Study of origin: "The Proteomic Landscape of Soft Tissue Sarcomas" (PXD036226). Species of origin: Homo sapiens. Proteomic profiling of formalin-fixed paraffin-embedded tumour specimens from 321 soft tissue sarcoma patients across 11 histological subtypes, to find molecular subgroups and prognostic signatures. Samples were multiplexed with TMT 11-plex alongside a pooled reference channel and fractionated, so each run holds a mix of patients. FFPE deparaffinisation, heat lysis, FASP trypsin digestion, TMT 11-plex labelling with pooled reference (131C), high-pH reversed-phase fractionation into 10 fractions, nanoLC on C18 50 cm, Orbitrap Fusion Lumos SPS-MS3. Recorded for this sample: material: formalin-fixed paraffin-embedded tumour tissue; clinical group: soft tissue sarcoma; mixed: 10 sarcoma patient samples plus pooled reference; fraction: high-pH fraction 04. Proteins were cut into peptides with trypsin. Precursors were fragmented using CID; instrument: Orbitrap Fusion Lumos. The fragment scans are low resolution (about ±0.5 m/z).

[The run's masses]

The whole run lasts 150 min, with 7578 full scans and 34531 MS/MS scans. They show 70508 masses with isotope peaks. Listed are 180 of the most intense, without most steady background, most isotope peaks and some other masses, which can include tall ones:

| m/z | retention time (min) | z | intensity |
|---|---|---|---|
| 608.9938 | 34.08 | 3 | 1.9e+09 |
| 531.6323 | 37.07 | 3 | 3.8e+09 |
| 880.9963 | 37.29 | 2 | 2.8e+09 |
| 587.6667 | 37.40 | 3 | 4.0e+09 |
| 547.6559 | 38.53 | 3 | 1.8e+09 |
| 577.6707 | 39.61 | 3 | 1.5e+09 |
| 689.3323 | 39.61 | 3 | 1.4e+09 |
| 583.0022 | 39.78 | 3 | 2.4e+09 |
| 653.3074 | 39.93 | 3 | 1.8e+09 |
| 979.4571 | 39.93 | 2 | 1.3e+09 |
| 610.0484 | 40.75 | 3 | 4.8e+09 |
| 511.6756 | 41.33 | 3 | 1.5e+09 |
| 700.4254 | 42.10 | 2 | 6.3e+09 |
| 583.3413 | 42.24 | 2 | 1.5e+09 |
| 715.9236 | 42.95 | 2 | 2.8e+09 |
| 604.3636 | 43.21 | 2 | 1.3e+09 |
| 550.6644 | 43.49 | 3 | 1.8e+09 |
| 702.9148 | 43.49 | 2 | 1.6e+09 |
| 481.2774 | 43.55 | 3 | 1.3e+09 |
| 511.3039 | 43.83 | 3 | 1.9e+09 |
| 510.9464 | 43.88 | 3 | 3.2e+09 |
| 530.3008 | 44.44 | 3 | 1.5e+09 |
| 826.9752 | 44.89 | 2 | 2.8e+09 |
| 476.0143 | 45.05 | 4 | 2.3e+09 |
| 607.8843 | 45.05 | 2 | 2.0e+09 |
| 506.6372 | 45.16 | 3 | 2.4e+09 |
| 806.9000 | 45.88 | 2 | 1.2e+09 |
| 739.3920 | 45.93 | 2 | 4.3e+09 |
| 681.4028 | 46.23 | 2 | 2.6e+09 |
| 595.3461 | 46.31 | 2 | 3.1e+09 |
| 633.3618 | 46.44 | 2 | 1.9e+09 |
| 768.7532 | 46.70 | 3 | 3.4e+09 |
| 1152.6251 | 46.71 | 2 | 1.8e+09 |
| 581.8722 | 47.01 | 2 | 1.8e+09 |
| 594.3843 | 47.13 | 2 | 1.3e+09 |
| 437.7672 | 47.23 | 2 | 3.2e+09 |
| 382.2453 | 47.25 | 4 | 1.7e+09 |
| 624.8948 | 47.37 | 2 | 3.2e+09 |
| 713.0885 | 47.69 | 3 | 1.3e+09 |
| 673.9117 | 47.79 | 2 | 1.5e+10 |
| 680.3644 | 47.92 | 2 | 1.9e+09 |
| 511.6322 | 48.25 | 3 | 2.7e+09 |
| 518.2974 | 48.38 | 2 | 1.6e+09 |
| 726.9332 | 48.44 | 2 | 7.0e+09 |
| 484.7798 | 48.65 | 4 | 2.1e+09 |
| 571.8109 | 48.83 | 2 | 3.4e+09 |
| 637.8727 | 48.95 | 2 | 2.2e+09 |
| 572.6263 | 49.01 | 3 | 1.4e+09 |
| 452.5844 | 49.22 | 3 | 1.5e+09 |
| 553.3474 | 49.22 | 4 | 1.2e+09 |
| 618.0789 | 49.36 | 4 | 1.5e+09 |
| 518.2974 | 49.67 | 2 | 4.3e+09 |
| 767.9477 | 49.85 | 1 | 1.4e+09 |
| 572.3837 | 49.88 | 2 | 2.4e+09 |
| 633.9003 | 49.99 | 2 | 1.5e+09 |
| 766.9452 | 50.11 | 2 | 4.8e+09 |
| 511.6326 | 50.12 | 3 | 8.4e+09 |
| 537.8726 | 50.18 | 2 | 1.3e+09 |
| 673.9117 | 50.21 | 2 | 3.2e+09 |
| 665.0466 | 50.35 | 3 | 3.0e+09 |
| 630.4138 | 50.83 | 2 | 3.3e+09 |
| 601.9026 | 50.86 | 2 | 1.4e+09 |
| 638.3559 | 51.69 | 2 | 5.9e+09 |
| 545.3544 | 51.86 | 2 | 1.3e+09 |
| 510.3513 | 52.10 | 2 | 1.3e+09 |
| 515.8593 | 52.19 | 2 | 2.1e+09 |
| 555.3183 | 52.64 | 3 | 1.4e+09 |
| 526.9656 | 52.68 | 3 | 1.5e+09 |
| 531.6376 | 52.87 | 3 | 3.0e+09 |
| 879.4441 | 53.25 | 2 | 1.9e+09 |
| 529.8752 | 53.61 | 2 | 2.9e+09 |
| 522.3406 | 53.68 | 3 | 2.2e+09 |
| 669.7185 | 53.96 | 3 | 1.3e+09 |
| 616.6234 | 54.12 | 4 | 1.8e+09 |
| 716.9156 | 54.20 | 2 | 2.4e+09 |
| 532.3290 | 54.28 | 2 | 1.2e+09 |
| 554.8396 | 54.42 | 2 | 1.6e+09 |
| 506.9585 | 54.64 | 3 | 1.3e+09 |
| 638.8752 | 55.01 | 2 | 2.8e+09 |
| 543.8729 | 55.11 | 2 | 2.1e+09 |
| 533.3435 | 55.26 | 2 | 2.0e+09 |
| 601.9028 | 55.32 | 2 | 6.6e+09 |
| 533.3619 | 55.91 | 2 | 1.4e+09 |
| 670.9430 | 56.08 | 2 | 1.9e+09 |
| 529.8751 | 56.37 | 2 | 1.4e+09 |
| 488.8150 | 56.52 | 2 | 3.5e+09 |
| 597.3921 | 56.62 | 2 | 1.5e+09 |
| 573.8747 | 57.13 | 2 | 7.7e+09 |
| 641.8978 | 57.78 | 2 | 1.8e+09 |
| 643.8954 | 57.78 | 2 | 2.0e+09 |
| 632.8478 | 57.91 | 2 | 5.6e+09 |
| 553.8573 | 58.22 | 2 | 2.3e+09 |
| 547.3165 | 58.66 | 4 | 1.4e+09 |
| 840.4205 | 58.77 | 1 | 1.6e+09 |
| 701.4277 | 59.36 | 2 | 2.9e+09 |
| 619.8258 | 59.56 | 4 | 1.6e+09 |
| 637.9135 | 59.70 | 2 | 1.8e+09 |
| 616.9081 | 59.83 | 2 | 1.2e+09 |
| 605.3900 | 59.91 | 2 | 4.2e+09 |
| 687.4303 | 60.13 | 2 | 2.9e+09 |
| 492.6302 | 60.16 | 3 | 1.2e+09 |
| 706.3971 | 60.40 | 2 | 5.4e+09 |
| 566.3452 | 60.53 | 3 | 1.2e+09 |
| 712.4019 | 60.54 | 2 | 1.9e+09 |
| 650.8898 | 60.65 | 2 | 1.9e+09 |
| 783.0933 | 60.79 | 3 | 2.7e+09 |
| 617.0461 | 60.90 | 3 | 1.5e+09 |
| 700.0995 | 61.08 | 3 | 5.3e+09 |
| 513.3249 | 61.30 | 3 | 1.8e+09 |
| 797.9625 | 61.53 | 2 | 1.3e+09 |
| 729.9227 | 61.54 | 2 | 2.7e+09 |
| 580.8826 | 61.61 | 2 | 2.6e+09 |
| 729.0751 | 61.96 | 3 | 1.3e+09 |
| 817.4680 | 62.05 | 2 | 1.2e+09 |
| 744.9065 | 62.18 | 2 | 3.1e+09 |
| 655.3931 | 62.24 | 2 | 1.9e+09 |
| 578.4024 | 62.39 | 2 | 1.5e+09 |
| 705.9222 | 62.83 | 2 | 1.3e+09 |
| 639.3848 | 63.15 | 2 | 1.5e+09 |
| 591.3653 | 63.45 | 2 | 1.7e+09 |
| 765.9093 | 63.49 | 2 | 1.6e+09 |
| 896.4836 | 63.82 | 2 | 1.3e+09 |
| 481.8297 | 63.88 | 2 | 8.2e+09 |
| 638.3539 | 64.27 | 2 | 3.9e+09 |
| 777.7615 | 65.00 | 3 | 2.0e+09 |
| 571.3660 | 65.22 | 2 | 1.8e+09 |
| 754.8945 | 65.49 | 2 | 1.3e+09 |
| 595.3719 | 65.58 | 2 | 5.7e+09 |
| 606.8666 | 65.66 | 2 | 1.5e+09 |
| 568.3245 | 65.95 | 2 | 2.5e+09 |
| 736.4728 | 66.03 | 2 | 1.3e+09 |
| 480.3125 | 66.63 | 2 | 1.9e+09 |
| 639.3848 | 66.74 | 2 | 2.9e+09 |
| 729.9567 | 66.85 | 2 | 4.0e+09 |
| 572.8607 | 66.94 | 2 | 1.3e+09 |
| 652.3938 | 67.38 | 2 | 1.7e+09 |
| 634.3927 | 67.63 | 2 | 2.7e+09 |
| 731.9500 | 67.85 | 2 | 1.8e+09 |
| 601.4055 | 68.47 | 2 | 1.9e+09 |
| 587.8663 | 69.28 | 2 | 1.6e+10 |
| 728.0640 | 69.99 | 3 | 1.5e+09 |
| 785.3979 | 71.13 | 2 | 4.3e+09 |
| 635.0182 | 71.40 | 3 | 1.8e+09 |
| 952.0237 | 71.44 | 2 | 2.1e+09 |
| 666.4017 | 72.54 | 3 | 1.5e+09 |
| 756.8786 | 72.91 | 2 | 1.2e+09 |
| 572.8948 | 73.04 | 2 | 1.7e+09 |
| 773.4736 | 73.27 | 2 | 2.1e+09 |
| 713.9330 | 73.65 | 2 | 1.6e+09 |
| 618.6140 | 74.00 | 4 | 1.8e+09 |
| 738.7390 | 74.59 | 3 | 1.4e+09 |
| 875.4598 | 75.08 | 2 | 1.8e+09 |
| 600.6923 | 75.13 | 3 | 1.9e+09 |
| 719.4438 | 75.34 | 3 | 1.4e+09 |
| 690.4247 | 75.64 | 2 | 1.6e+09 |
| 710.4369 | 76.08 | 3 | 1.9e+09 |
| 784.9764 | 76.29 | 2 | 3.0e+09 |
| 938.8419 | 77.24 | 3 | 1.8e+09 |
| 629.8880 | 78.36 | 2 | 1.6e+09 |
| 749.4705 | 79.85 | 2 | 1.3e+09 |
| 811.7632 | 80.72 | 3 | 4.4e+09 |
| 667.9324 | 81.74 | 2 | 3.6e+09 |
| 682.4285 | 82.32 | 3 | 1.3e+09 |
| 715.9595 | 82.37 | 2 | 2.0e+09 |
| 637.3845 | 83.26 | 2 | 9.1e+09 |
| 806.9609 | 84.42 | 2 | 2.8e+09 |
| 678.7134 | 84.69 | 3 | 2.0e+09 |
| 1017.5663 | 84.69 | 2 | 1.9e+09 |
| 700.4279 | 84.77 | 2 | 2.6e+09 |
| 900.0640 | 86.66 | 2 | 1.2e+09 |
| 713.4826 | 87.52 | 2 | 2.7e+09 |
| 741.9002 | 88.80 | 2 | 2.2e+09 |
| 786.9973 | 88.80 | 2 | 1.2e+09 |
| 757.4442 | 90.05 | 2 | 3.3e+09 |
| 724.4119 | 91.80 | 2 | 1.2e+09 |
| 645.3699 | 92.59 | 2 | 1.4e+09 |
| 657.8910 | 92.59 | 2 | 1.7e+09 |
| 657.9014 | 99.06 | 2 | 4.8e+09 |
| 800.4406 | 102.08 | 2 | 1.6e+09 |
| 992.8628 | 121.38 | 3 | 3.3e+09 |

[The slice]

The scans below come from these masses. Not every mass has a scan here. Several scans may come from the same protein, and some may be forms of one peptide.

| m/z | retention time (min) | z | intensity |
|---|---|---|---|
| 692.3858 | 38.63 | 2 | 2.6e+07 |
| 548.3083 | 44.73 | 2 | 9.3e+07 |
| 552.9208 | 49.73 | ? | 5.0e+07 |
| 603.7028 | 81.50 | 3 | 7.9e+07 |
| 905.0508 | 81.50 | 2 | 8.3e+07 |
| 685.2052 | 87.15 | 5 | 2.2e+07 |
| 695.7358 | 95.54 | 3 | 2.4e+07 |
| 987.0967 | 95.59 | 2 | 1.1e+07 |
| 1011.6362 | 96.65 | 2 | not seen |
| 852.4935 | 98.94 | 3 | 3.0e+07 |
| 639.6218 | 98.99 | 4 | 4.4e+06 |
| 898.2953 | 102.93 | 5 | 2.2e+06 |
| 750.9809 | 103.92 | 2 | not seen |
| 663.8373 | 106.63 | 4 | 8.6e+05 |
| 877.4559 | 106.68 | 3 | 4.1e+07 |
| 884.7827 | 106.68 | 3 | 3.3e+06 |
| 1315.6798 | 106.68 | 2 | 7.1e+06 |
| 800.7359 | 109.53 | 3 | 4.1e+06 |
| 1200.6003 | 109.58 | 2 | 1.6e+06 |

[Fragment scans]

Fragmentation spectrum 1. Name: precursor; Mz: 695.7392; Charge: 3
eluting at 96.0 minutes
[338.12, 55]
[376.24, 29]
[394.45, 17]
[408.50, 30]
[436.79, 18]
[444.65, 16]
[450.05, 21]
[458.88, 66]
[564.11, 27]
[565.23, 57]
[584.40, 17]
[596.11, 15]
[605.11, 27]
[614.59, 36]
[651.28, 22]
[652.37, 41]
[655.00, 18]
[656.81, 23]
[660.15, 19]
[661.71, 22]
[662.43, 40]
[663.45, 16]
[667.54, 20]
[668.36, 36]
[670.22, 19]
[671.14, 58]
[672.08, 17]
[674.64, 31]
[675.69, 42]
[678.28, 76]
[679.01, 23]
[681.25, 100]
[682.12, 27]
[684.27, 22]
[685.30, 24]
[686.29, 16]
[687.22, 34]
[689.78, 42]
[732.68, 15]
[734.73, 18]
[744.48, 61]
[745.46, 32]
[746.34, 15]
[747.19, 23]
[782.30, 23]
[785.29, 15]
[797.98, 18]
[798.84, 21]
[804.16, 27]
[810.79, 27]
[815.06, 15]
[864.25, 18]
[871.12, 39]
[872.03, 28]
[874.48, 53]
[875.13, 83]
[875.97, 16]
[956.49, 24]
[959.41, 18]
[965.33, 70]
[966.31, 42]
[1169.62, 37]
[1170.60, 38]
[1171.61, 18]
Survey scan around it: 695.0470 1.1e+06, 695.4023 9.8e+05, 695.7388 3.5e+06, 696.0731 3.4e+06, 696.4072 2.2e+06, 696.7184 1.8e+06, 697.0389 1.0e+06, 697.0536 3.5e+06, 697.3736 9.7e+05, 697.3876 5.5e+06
Marked peaks: 338.12: y(2)+ | 408.50: b(3)++ | 458.88: b(4)++ | 564.11: b(6)++ | 614.59: b(7)++ | 671.14: b(8)++ | 674.64: a(2)+ | 689.78: precursor-H2O+++ | 744.48: b(9)++ | 871.12: y(12)++ | 874.48: b(11)++ | 956.49: b(12)++ | 959.41: y(7)+ | 1169.62: y(9)+
Leading candidate: (tmt)-DK(tmt)LTPITIFMEYR
Conf.: 0.99
Also possible: -

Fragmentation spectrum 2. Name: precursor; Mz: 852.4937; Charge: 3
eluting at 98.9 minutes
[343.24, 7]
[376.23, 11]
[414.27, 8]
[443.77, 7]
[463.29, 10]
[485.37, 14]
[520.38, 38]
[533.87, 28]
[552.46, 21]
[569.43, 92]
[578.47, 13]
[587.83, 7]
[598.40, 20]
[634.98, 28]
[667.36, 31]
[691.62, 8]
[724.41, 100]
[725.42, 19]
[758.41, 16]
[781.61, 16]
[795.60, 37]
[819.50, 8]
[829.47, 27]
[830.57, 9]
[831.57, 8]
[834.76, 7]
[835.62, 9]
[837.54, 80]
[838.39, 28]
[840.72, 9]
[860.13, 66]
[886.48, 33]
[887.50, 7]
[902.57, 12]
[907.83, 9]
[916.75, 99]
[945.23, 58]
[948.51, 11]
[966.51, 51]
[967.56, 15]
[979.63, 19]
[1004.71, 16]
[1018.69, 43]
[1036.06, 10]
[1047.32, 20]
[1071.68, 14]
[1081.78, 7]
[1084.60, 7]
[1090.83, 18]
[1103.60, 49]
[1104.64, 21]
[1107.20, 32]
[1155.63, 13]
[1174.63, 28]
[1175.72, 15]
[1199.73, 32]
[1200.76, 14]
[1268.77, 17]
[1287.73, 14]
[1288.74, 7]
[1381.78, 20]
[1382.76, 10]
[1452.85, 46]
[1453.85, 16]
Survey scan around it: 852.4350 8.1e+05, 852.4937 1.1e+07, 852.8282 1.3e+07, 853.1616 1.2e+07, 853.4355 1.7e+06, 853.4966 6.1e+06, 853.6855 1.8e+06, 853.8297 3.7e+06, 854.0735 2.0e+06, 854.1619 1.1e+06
Marked peaks: 343.24: b(1)+ | 376.23: y(1)+ | 414.27: b(2)+ | 443.77: b(7)++ | 463.29: y(2)+ | 485.37: b(3)+ | 520.38: y(3)+ | 552.46: y(8)++ | 569.43: b(10)-H2O++ | 578.47: b(10)++ | 587.83: y(9)++ | 598.40: b(4)+ | 634.98: b(11)++ | 667.36: y(4)+ | 691.62: b(12)++ | 724.41: y(5)+ | 725.42: y(5)+ isotope | 758.41: b(5)+ | 795.60: b(14)++ | 819.50: y(6)-H2O+ | 829.47: b(6)+ | 830.57: b(6)+ isotope | 835.62: y(14)++ | 837.54: y(6)+ | 838.39: y(6)+ isotope | 860.13: b(15)++ | 886.48: b(7)+ | 887.50: b(7)+ isotope | 916.75: b(16)++ | 945.23: b(17)++ | 948.51: y(7)-H2O+ | 966.51: y(7)+ | 967.56: y(7)+ isotope | 979.63: y(17)++ | 1018.69: b(18)++ | 1036.06: y(18)++ | 1047.32: b(19)++ | 1071.68: y(19)++ | 1081.78: b(20)-H2O++ | 1084.60: b(9)+ | 1090.83: b(20)++ | 1103.60: y(8)+ | 1104.64: y(8)+ isotope | 1107.20: y(20)++ | 1155.63: b(10)+ | 1174.63: y(9)+ | 1175.72: y(9)+ isotope | 1268.77: b(11)+ | 1287.73: y(10)+ | 1288.74: y(10)+ isotope | 1381.78: b(12)+ | 1382.76: b(12)+ isotope | 1452.85: b(13)+ | 1453.85: b(13)+ isotope
Leading candidate: (tmt)-IAAIC(cam)AGPTALLAHEIGFGSK(tmt)
Conf.: 0.99
Also possible: -

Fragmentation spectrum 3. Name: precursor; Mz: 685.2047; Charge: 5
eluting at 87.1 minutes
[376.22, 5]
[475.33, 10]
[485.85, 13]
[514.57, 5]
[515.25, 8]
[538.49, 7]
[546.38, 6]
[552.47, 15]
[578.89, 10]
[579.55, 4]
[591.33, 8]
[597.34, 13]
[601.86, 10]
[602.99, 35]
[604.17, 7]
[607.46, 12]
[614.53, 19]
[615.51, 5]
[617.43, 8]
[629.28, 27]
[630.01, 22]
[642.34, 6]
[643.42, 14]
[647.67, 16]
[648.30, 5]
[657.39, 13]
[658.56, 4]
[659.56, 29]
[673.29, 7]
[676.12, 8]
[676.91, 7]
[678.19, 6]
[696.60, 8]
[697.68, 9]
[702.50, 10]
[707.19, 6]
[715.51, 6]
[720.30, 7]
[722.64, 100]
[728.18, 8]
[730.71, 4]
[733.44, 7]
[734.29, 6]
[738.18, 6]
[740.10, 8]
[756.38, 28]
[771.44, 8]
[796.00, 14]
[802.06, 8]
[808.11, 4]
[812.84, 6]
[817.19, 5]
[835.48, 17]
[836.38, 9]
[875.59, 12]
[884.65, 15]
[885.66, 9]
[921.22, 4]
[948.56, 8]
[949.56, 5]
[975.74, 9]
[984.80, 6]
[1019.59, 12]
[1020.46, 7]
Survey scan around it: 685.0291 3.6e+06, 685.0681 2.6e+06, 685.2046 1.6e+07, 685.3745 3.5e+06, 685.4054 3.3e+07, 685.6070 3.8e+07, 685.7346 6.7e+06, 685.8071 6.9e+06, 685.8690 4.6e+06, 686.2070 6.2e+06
Marked peaks: 376.22: y(1)+ | 475.33: y(2)+ | 546.38: y(3)+ | 578.89: b(8)++ | 602.99: y(7)++ | 614.53: y(13)+++ | 617.43: y(4)+ | 629.28: b(9)++ | 659.56: y(8)++ | 702.50: b(4)-H2O+ or b(18)+++ | 720.30: b(4)+ | 722.64: y(17)+++ | 728.18: y(9)++ | 756.38: y(18)+++ or b(12)++ | 771.44: y(10)++ | 802.06: y(19)+++ | 835.48: b(5)+ | 836.38: b(5)+ isotope | 875.59: b(15)-H2O++ | 884.65: b(15)++ | 921.22: y(13)++ | 948.56: b(6)+ | 949.56: b(6)+ isotope | 975.74: b(17)-H2O++ | 1019.59: b(7)+ | 1020.46: b(7)+ isotope
Leading candidate: (tmt)-LTLYDIAHTPGVAADLSHIETK(tmt)AAVK(tmt)
Conf.: 0.99
Also possible: -

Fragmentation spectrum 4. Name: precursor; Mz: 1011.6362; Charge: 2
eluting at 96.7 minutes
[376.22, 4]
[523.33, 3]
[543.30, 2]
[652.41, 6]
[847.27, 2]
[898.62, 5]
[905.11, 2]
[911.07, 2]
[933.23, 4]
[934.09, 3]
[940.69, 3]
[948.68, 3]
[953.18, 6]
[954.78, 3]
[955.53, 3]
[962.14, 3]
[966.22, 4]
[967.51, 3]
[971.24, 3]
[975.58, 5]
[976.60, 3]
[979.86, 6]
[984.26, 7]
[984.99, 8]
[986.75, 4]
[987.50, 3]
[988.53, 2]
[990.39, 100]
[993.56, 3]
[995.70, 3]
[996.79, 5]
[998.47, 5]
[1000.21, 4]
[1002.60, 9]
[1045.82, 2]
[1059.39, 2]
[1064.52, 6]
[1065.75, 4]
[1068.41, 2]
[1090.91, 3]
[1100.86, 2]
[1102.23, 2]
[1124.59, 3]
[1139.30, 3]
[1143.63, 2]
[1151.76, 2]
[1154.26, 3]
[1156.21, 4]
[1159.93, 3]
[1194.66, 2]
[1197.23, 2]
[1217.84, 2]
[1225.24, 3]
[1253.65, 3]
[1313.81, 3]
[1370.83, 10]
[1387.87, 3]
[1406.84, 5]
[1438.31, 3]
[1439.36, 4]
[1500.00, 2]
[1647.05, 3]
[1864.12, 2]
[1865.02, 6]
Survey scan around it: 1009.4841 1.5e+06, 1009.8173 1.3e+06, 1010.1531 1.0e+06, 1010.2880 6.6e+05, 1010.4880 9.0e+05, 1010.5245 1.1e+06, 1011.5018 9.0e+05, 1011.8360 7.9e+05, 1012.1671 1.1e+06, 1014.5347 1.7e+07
Marked peaks: 376.22: y(1)+ | 523.33: y(2)+ | 543.30: b(3)+ | 652.41: y(3)+ | 898.62: b(6)+ | 1002.60: precursor-H2O++ | 1124.59: y(5)+ | 1253.65: y(6)+ | 1370.83: b(8)+ | 1500.00: b(9)+ | 1647.05: b(10)+
Leading candidate: (tmt)-LLSLLEK(tmt)DEFK(tmt)
Conf.: 0.90
Also possible: -

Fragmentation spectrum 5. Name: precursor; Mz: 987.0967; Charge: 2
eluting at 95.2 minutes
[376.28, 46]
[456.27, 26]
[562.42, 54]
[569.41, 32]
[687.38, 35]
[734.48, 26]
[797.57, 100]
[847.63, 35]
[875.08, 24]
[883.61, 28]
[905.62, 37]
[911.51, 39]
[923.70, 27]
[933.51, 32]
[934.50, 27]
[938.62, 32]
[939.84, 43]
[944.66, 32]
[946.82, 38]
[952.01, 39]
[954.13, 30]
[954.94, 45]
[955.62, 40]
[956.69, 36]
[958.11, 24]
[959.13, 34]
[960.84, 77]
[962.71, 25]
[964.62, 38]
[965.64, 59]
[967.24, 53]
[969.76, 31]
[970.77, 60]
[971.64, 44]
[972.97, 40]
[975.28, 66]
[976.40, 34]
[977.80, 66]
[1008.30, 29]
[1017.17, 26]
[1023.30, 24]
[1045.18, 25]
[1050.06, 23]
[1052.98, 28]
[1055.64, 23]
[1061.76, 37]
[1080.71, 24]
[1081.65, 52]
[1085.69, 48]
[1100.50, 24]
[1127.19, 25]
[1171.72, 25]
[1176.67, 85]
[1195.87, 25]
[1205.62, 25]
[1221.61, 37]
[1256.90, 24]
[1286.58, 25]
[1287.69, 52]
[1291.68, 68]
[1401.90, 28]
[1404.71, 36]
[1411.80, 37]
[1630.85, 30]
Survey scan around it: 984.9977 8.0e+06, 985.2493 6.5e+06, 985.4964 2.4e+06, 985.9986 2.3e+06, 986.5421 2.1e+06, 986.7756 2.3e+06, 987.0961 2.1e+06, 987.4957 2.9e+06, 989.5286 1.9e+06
Marked peaks: 376.28: y(1)+ | 456.27: b(2)+ | 562.42: y(3)+ | 569.41: b(3)+ | 734.48: y(5)+ | 797.57: b(5)+ | 847.63: y(6)+ | 883.61: a(6)+ | 911.51: b(6)+ | 964.62: b(7)-H2O+ | 977.80: precursor-H2O++ | 1176.67: y(10)+ | 1291.68: y(11)+ | 1404.71: y(12)+ | 1411.80: b(12)+ | 1630.85: y(14)+
Leading candidate: (tmt)-LLLIN(deam)NAGSLGDVSK(tmt)
Conf.: 0.98
Also possible: -

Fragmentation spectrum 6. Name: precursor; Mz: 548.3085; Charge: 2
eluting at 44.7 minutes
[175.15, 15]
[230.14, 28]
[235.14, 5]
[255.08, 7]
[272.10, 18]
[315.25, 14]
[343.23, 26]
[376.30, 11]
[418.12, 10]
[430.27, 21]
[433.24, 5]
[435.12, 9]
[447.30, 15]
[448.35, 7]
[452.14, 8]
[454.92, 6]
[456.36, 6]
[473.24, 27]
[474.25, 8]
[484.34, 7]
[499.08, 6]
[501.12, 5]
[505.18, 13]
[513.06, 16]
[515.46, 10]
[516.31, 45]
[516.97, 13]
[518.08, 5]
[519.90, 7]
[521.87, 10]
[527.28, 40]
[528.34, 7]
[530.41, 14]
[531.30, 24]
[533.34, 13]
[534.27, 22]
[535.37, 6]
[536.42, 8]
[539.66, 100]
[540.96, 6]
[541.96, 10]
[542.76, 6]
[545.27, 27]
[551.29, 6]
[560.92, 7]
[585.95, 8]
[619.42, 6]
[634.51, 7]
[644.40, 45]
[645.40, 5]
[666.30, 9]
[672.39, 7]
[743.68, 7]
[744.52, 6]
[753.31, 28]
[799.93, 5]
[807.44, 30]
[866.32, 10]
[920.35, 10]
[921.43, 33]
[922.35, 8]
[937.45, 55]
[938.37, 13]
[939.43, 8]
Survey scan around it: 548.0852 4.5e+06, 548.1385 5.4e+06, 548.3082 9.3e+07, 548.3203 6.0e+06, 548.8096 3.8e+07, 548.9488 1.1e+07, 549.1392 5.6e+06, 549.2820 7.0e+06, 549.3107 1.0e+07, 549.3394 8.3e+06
Marked peaks: 175.15: y(1)+ | 272.10: y(2)-NH3+ | 315.25: a(1)+ | 343.23: b(1)+ | 430.27: b(2)+ | 435.12: y(3)-NH3+ | 452.14: y(3)+ | 527.28: b(3)-H2O+ | 528.34: b(3)-H2O+ isotope | 534.27: y(4)-NH3+ | 535.37: y(4)-NH3+ isotope | 539.66: precursor-H2O++ | 545.27: b(3)+ | 551.29: y(4)+ | 644.40: b(4)+ | 645.40: b(4)+ isotope | 666.30: y(5)+ | 753.31: y(6)+ | 807.44: b(5)+ | 921.43: b(6)+ | 922.35: b(6)+ isotope
Leading candidate: (tmt)-LSDVYNR
Conf.: 0.99
Also possible: -

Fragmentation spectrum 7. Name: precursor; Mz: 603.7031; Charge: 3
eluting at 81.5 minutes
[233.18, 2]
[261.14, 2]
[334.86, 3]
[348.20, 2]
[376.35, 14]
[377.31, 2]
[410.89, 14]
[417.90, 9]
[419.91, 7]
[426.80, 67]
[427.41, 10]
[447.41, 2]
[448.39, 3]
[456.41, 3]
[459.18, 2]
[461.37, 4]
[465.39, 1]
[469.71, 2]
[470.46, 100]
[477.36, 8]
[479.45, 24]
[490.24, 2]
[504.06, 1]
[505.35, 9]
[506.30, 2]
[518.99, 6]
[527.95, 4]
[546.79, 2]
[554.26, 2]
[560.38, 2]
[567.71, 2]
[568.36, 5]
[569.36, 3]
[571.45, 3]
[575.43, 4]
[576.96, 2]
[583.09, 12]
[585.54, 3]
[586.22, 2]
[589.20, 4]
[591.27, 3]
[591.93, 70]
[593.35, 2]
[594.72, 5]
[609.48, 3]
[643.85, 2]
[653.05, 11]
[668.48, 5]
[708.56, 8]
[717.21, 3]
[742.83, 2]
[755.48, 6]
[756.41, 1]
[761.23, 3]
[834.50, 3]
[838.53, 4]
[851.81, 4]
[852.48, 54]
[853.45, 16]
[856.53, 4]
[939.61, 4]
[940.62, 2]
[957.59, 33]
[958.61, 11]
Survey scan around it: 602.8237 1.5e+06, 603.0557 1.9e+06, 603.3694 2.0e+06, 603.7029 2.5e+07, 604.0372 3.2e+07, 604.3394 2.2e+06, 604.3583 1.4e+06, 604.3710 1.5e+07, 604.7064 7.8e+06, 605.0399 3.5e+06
Marked peaks: 376.35: y(1)+ | 377.31: y(1)+ isotope | 419.91: b(6)-H2O++ | 426.80: y(5)++ | 456.41: b(2)+ | 470.46: b(7)-H2O++ | 477.36: y(6)++ | 479.45: b(7)++ | 505.35: y(2)+ | 506.30: y(2)+ isotope | 571.45: y(8)++ | 609.48: b(9)++ | 653.05: b(10)++ | 668.48: b(4)+ | 834.50: y(5)-H2O+ | 838.53: b(6)-H2O+ | 852.48: y(5)+ | 853.45: y(5)+ isotope | 856.53: b(6)+ | 939.61: b(7)-H2O+ | 940.62: b(7)-H2O+ isotope | 957.59: b(7)+ | 958.61: b(7)+ isotope
Leading candidate: (tmt)-LLIVSTTPYSEK(tmt)
Conf.: 0.99
Also possible: -

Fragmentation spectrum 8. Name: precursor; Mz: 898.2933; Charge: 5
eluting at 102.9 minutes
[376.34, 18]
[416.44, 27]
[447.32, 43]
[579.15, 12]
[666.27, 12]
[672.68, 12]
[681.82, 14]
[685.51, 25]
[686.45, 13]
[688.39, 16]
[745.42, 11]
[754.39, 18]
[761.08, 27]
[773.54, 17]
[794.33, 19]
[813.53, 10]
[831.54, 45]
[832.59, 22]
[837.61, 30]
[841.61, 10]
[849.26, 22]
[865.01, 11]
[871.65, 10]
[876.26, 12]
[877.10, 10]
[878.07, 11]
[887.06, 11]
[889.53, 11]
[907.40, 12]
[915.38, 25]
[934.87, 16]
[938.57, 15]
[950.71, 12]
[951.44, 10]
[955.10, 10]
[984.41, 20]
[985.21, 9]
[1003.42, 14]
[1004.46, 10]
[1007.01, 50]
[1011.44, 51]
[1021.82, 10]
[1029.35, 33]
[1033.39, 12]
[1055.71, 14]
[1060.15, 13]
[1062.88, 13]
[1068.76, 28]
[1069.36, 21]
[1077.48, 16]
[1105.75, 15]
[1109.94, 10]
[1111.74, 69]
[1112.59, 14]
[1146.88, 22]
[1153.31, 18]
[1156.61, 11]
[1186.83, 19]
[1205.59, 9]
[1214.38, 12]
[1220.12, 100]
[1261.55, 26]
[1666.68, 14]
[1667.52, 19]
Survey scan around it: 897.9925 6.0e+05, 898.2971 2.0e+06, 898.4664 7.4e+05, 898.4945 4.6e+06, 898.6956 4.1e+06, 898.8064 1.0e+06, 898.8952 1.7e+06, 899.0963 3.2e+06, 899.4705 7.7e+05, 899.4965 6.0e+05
Marked peaks: 376.34: y(1)+ | 416.44: y(6)++ | 447.32: y(2)+ | 579.15: y(9)++ | 685.51: b(5)+ | 686.45: b(5)+ isotope | 813.53: y(6)-H2O+ or b(15)++ | 831.54: y(6)+ | 832.59: y(6)+ isotope | 938.57: b(8)+ | 950.71: y(13)++ | 955.10: y(21)+++ | 1021.82: y(23)+++ | 1156.61: y(9)+ | 1186.83: b(21)++ | 1666.68: b(27)++
Leading candidate: (tmt)-ASAILPGVLGSETLSNEVFQESEEEK(tmt)QPEVPSSLAK(tmt)
Conf.: 0.90
Also possible: -

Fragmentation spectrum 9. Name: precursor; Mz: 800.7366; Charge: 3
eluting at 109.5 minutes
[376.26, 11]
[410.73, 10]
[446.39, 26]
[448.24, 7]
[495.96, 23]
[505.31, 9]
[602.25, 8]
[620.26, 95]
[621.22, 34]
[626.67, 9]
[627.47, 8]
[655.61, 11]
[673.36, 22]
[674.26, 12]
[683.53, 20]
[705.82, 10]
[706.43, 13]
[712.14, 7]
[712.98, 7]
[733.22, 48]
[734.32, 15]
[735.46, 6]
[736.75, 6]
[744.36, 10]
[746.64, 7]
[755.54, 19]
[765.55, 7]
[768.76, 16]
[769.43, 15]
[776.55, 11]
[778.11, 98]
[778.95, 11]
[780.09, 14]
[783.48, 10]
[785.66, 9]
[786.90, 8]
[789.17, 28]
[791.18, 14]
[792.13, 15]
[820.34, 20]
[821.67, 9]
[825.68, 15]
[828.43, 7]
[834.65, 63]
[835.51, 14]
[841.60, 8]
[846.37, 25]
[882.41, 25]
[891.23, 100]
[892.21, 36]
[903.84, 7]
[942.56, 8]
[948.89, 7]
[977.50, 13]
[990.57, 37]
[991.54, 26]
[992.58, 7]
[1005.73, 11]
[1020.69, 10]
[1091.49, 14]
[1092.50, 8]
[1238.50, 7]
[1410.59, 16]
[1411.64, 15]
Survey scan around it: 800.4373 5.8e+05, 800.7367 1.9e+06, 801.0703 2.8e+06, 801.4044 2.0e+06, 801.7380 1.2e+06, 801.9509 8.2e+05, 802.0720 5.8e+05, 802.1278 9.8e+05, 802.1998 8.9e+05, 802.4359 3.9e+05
Marked peaks: 448.24: y(4)+ | 505.31: y(5)+ | 602.25: y(6)-H2O+ | 620.26: y(6)+ | 621.22: y(6)+ isotope | 655.61: b(11)++ | 673.36: b(5)+ | 674.26: b(5)+ isotope | 705.82: y(13)++ | 712.14: b(12)++ | 733.22: y(7)+ | 734.32: y(7)+ isotope | 755.54: y(14)++ | 778.11: b(13)++ | 791.18: y(15)++ | 820.34: b(6)+ | 828.43: y(8)-H2O+ | 834.65: b(14)++ | 846.37: y(8)+ | 891.23: b(15)++ or b(7)+ | 948.89: b(16)++ | 977.50: y(9)+ | 990.57: b(8)+ | 991.54: b(8)+ isotope | 1005.73: b(18)++ | 1091.49: y(10)+ | 1092.50: y(10)+ isotope | 1238.50: y(11)+ | 1410.59: y(13)+ | 1411.64: y(13)+ isotope
Leading candidate: (tmt)-GDSALFAVN(deam)GFNMLIN(deam)GGSER
Conf.: 0.90
Also possible: -

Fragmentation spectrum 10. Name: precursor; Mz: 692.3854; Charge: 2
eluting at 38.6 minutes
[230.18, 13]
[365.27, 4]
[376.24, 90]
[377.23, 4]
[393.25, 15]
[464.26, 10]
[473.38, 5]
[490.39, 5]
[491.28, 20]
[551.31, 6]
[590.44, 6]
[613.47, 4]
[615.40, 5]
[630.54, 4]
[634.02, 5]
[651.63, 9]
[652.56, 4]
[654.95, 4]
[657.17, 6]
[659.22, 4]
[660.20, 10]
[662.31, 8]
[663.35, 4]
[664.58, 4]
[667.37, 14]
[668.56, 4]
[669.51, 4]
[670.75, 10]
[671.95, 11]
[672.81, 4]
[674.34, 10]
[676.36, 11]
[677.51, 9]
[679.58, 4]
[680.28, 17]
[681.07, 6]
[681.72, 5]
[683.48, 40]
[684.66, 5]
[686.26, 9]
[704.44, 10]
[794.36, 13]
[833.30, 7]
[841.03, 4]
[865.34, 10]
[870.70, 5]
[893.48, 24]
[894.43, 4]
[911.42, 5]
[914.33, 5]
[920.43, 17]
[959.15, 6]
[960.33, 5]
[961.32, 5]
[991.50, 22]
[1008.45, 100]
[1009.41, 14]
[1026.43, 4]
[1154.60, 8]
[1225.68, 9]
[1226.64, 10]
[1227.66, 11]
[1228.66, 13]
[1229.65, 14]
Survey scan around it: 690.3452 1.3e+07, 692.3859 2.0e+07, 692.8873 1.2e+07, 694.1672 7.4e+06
Marked peaks: 365.27: a(1)+ | 376.24: y(1)+ | 377.23: y(1)+ isotope | 393.25: b(1)+ | 464.26: b(2)+ | 491.28: y(2)+ | 551.31: b(3)+ | 590.44: y(3)+ | 662.31: b(4)-H2O+ | 663.35: b(4)-H2O+ isotope | 680.28: b(4)+ | 683.48: precursor-H2O++ | 704.44: y(4)+ | 794.36: b(5)+ | 893.48: b(6)+ | 894.43: b(6)+ isotope | 920.43: y(6)+ | 991.50: y(7)+ | 1008.45: b(7)+ | 1009.41: b(7)+ isotope
Leading candidate: (tmt)-YASENVN(deam)K(tmt)
Conf.: 0.99
Also possible: -

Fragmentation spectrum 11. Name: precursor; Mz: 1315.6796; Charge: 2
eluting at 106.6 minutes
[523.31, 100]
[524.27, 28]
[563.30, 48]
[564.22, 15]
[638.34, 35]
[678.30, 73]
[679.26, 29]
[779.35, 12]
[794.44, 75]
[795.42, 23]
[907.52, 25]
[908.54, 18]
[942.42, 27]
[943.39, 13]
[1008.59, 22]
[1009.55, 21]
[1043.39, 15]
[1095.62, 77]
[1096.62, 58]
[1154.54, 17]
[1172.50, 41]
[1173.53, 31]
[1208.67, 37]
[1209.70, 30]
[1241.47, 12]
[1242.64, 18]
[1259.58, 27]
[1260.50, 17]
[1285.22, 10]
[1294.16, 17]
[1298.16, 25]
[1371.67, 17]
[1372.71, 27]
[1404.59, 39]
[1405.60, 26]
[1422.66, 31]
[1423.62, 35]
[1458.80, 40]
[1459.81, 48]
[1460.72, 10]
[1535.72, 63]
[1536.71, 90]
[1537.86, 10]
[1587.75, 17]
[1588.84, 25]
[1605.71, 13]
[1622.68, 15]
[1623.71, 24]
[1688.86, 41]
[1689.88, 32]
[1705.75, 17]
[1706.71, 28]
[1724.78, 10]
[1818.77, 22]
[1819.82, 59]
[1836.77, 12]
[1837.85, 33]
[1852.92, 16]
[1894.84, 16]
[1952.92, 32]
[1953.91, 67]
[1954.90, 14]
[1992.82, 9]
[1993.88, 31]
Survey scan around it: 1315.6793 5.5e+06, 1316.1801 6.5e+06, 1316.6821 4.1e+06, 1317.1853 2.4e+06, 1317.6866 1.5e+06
Marked peaks: 523.31: y(2)+ | 524.27: y(2)+ isotope | 563.30: b(3)+ | 564.22: b(3)+ isotope | 638.34: y(3)+ | 678.30: b(4)+ | 679.26: b(4)+ isotope | 779.35: b(5)+ | 794.44: y(5)+ | 795.42: y(5)+ isotope | 907.52: y(6)+ | 908.54: y(6)+ isotope | 942.42: b(6)+ | 943.39: b(6)+ isotope | 1008.59: y(7)+ | 1043.39: b(7)+ | 1095.62: y(8)+ | 1096.62: y(8)+ isotope | 1154.54: b(8)-H2O+ | 1172.50: b(8)+ | 1173.53: b(8)+ isotope | 1208.67: y(9)+ | 1209.70: y(9)+ isotope | 1241.47: b(9)-H2O+ | 1259.58: b(9)+ | 1260.50: b(9)+ isotope | 1371.67: y(10)+ | 1404.59: b(10)-H2O+ | 1405.60: b(10)-H2O+ isotope | 1422.66: b(10)+ | 1458.80: y(11)+ | 1535.72: b(11)+ | 1587.75: y(12)+ | 1622.68: b(12)+ | 1688.86: y(13)+ | 1689.88: y(13)+ isotope | 1705.75: b(13)-H2O+ | 1818.77: b(14)-H2O+ | 1836.77: b(14)+ | 1952.92: y(15)+ | 1992.82: b(16)+
Leading candidate: (tmt)-FADDTYTESYISTIGVDFK(tmt)
Conf.: 0.99
Also possible: -

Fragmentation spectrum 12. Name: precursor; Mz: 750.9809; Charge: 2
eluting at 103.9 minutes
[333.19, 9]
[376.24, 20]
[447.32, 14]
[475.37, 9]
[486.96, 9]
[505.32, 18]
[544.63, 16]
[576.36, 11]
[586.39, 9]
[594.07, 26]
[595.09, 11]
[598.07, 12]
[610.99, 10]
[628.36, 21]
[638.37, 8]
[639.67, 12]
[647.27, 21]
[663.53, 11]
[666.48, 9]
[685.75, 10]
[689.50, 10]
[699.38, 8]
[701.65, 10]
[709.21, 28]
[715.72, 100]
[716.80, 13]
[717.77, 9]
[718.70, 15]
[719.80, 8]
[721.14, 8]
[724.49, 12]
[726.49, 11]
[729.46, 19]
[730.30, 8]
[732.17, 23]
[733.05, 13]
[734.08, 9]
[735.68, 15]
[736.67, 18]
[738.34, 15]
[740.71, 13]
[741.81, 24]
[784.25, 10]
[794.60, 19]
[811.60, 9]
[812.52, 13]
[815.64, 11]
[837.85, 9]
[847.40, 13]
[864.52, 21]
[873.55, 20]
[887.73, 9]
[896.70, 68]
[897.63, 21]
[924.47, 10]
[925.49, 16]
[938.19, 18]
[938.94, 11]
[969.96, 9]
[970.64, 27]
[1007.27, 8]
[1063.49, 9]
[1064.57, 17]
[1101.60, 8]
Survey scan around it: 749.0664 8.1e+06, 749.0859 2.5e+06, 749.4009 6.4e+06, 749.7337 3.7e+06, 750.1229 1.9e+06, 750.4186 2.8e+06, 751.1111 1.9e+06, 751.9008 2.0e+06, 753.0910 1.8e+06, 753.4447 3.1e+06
Marked peaks: 376.24: y(1)+ | 576.36: y(3)+ | 628.36: b(4)+ | 689.50: y(4)+ | 699.38: b(5)+ | 741.81: precursor-H2O++ | 812.52: b(6)+ | 873.55: y(6)+ | 925.49: b(7)+ | 1101.60: y(8)+
Leading candidate: (tmt)-AVLDALLE(me)GK(tmt)
Conf.: 0.65
Also possible: -

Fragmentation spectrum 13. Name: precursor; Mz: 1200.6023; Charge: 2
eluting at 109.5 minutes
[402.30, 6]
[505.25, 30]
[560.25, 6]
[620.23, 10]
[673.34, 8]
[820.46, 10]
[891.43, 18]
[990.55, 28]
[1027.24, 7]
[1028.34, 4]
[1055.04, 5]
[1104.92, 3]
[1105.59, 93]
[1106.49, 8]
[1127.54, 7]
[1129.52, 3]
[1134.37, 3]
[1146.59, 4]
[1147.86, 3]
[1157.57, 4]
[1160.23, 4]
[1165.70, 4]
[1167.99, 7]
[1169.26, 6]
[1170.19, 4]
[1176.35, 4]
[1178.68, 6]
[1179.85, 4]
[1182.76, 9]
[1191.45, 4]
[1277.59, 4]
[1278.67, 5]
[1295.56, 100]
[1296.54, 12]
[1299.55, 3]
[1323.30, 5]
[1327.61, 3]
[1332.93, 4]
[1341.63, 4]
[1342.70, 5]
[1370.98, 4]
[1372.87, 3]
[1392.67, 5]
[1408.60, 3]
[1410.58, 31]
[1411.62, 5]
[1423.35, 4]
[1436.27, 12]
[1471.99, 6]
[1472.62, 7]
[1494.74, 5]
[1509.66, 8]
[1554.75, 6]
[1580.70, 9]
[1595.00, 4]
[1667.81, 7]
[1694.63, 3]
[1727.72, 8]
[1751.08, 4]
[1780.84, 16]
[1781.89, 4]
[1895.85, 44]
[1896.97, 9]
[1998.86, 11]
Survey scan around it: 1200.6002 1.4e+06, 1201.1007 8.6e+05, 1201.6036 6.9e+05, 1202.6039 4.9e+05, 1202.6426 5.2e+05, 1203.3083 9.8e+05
Same neutral mass as scan 9, at another charge and at about the same time. Recurring here: that scan's b(5)+, b(6)+, b(8)+, y(5)+, y(6)+ and y(13)+.
Marked peaks: 402.30: b(2)+ | 505.25: y(5)+ | 560.25: b(4)+ | 620.23: y(6)+ | 673.34: b(5)+ | 820.46: b(6)+ | 891.43: b(7)+ | 990.55: b(8)+ | 1105.59: b(9)+ | 1106.49: b(9)+ isotope | 1191.45: precursor-H2O++ | 1277.59: y(12)-H2O+ | 1295.56: y(12)+ | 1296.54: y(12)+ isotope | 1392.67: y(13)-H2O+ | 1410.58: y(13)+ | 1411.62: y(13)+ isotope | 1509.66: y(14)+ | 1554.75: b(13)+ | 1580.70: y(15)+ | 1667.81: b(14)+ | 1727.72: y(16)+ | 1780.84: b(15)+ | 1781.89: b(15)+ isotope | 1895.85: b(16)+ | 1896.97: b(16)+ isotope | 1998.86: y(19)+
Leading candidate: (tmt)-GDSALFAVN(deam)GFNMLIN(deam)GGSER
Conf.: 0.99
Also possible: -

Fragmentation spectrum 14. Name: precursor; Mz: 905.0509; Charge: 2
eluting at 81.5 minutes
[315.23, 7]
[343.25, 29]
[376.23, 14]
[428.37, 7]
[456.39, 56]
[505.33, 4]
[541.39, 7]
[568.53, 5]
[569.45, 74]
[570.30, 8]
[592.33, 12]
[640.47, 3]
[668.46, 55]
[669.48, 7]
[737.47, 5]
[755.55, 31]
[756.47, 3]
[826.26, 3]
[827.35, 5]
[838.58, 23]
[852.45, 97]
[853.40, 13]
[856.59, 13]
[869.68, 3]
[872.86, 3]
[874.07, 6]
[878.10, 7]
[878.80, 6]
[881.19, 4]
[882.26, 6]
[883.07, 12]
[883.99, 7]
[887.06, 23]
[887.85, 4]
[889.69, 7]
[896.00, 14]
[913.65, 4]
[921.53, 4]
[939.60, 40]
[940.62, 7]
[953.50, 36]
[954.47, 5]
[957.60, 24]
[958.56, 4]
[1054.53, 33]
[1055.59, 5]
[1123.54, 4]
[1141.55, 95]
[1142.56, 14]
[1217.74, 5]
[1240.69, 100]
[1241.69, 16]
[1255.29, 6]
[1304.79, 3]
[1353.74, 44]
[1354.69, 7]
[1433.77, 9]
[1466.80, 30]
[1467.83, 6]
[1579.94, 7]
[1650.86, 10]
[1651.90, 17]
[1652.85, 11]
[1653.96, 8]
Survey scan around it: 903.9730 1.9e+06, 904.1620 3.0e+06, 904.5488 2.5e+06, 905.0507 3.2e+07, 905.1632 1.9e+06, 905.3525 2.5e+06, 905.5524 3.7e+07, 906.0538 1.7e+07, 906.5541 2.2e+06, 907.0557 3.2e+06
The same neutral mass as scan 7, in a different charge state and at about the same time. The peaks in common include that scan's b(2)+, b(4)+, b(6)+, b(7)+, y(1)+, y(2)+ and y(5)+.
Marked peaks: 315.23: a(1)+ | 343.25: b(1)+ | 376.23: y(1)+ | 428.37: a(2)+ | 456.39: b(2)+ | 505.33: y(2)+ | 541.39: a(3)+ | 569.45: b(3)+ | 570.30: b(3)+ isotope | 592.33: y(3)+ | 640.47: a(4)+ | 668.46: b(4)+ | 669.48: b(4)+ isotope | 755.55: b(5)+ | 756.47: b(5)+ isotope | 838.58: b(6)-H2O+ | 852.45: y(5)+ | 853.40: y(5)+ isotope | 856.59: b(6)+ | 896.00: precursor-H2O++ | 939.60: b(7)-H2O+ | 953.50: y(6)+ | 954.47: y(6)+ isotope | 957.60: b(7)+ | 958.56: b(7)+ isotope | 1054.53: y(7)+ | 1055.59: y(7)+ isotope | 1123.54: y(8)-H2O+ | 1141.55: y(8)+ | 1142.56: y(8)+ isotope | 1217.74: b(9)+ | 1240.69: y(9)+ | 1241.69: y(9)+ isotope | 1304.79: b(10)+ | 1353.74: y(10)+ | 1354.69: y(10)+ isotope | 1433.77: b(11)+ | 1466.80: y(11)+ | 1467.83: y(11)+ isotope
Leading candidate: (tmt)-LLIVSTTPYSEK(tmt)
Conf.: 0.99
Also possible: -

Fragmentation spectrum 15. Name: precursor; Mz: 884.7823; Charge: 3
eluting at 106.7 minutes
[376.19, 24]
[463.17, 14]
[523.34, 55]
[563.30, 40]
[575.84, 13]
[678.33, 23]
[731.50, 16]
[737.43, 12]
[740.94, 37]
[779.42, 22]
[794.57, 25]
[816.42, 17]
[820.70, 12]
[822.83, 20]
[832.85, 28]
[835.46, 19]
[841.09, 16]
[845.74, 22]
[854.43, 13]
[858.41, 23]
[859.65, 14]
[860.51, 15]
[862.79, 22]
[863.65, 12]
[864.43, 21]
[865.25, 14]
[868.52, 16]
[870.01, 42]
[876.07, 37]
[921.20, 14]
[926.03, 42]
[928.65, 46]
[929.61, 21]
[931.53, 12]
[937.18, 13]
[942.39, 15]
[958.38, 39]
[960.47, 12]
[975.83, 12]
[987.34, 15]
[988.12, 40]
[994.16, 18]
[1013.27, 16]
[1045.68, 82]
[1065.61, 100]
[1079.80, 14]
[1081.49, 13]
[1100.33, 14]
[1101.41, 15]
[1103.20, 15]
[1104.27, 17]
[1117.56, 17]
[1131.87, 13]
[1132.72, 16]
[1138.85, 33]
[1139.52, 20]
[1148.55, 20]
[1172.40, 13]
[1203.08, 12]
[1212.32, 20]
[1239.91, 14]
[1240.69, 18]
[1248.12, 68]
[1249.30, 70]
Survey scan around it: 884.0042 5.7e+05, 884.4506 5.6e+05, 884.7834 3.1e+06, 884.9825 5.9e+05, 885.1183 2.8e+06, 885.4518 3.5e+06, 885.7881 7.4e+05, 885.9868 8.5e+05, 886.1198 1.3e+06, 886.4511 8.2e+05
Relative to scan 11, this peptide measures about 21.98 Da heavier. The peaks in common include that scan's b(3)+, b(4)+, b(5)+, b(6)+ and y(2)+. Moved by the same mass: that scan's y(5)+ to 816.42, y(8)+ to 1117.56.
Marked peaks: 376.19: y(1)+ | 523.34: y(2)+ | 563.30: b(3)+ | 678.33: b(4)+ | 740.94: y(11)++ | 779.42: b(5)+ | 816.42: y(5)+ | 942.39: b(6)+ | 988.12: y(15)++ | 1045.68: y(16)++ | 1065.61: b(17)++ | 1103.20: y(17)++ | 1117.56: y(8)+ | 1139.52: b(18)++
Leading candidate: (tmt)-FADDTYTESYISTIGVDFK(tmt) with a sodium ion in place of a proton (+21.982 Da) (unlocalised)
Conf.: 0.90
Also possible: -

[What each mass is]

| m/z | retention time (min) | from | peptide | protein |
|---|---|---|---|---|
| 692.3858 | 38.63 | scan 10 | (tmt)-YASENVN(deam)K(tmt) | RAB1A (or a close relative) |
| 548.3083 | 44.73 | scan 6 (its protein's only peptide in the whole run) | (tmt)-LSDVYNR | PBLD (rests on one peptide) |
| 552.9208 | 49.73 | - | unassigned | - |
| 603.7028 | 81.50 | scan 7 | (tmt)-LLIVSTTPYSEK(tmt) | RUVBL2 |
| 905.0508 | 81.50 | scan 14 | (tmt)-LLIVSTTPYSEK(tmt) | RUVBL2 |
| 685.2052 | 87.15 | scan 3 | (tmt)-LTLYDIAHTPGVAADLSHIETK(tmt)AAVK(tmt) | MDH2 |
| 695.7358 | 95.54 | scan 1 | (tmt)-DK(tmt)LTPITIFMEYR | ITGAV |
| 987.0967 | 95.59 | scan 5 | (tmt)-LLLIN(deam)NAGSLGDVSK(tmt) | SPR |
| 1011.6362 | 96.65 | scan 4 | (tmt)-LLSLLEK(tmt)DEFK(tmt) | SPR |
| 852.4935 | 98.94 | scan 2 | (tmt)-IAAIC(cam)AGPTALLAHEIGFGSK(tmt) | PARK7 |
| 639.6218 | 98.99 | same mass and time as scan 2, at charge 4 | (tmt)-IAAIC(cam)AGPTALLAHEIGFGSK(tmt) | PARK7 |
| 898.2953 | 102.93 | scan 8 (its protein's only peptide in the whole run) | (tmt)-ASAILPGVLGSETLSNEVFQESEEEK(tmt)QPEVPSSLAK(tmt) | NIBAN1 (rests on one peptide) |
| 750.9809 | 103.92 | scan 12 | (tmt)-AVLDALLE(me)GK(tmt) (uncertain) | MAP1B (or a close relative), if the peptide is right |
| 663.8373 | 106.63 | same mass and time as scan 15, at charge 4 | (tmt)-FADDTYTESYISTIGVDFK(tmt) and a sodium ion in place of a proton (+21.982 Da), position not fixed by the fragments | RAB1A (or a close relative) |
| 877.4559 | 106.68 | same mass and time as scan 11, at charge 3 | (tmt)-FADDTYTESYISTIGVDFK(tmt) | RAB1A (or a close relative) |
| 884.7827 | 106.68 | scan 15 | (tmt)-FADDTYTESYISTIGVDFK(tmt) and a sodium ion in place of a proton (+21.982 Da), position not fixed by the fragments | RAB1A (or a close relative) |
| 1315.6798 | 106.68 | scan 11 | (tmt)-FADDTYTESYISTIGVDFK(tmt) | RAB1A (or a close relative) |
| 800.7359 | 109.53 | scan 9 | (tmt)-GDSALFAVN(deam)GFNMLIN(deam)GGSER | MAP1B |
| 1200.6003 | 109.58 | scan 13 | (tmt)-GDSALFAVN(deam)GFNMLIN(deam)GGSER | MAP1B |

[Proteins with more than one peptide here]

- Scans 4 and 5: 2 peptides of Sepiapterin reductase (SPR, P35270). These scans cover residues 95-109 and 241-251 of its 261 residues.
- Scans 10, 11 and 15: 2 peptides of Ras-related protein Rab-1A (RAB1A, P62820). These scans cover residues 31-49 and 112-119 of its 205 residues. Each could also come from a close relative.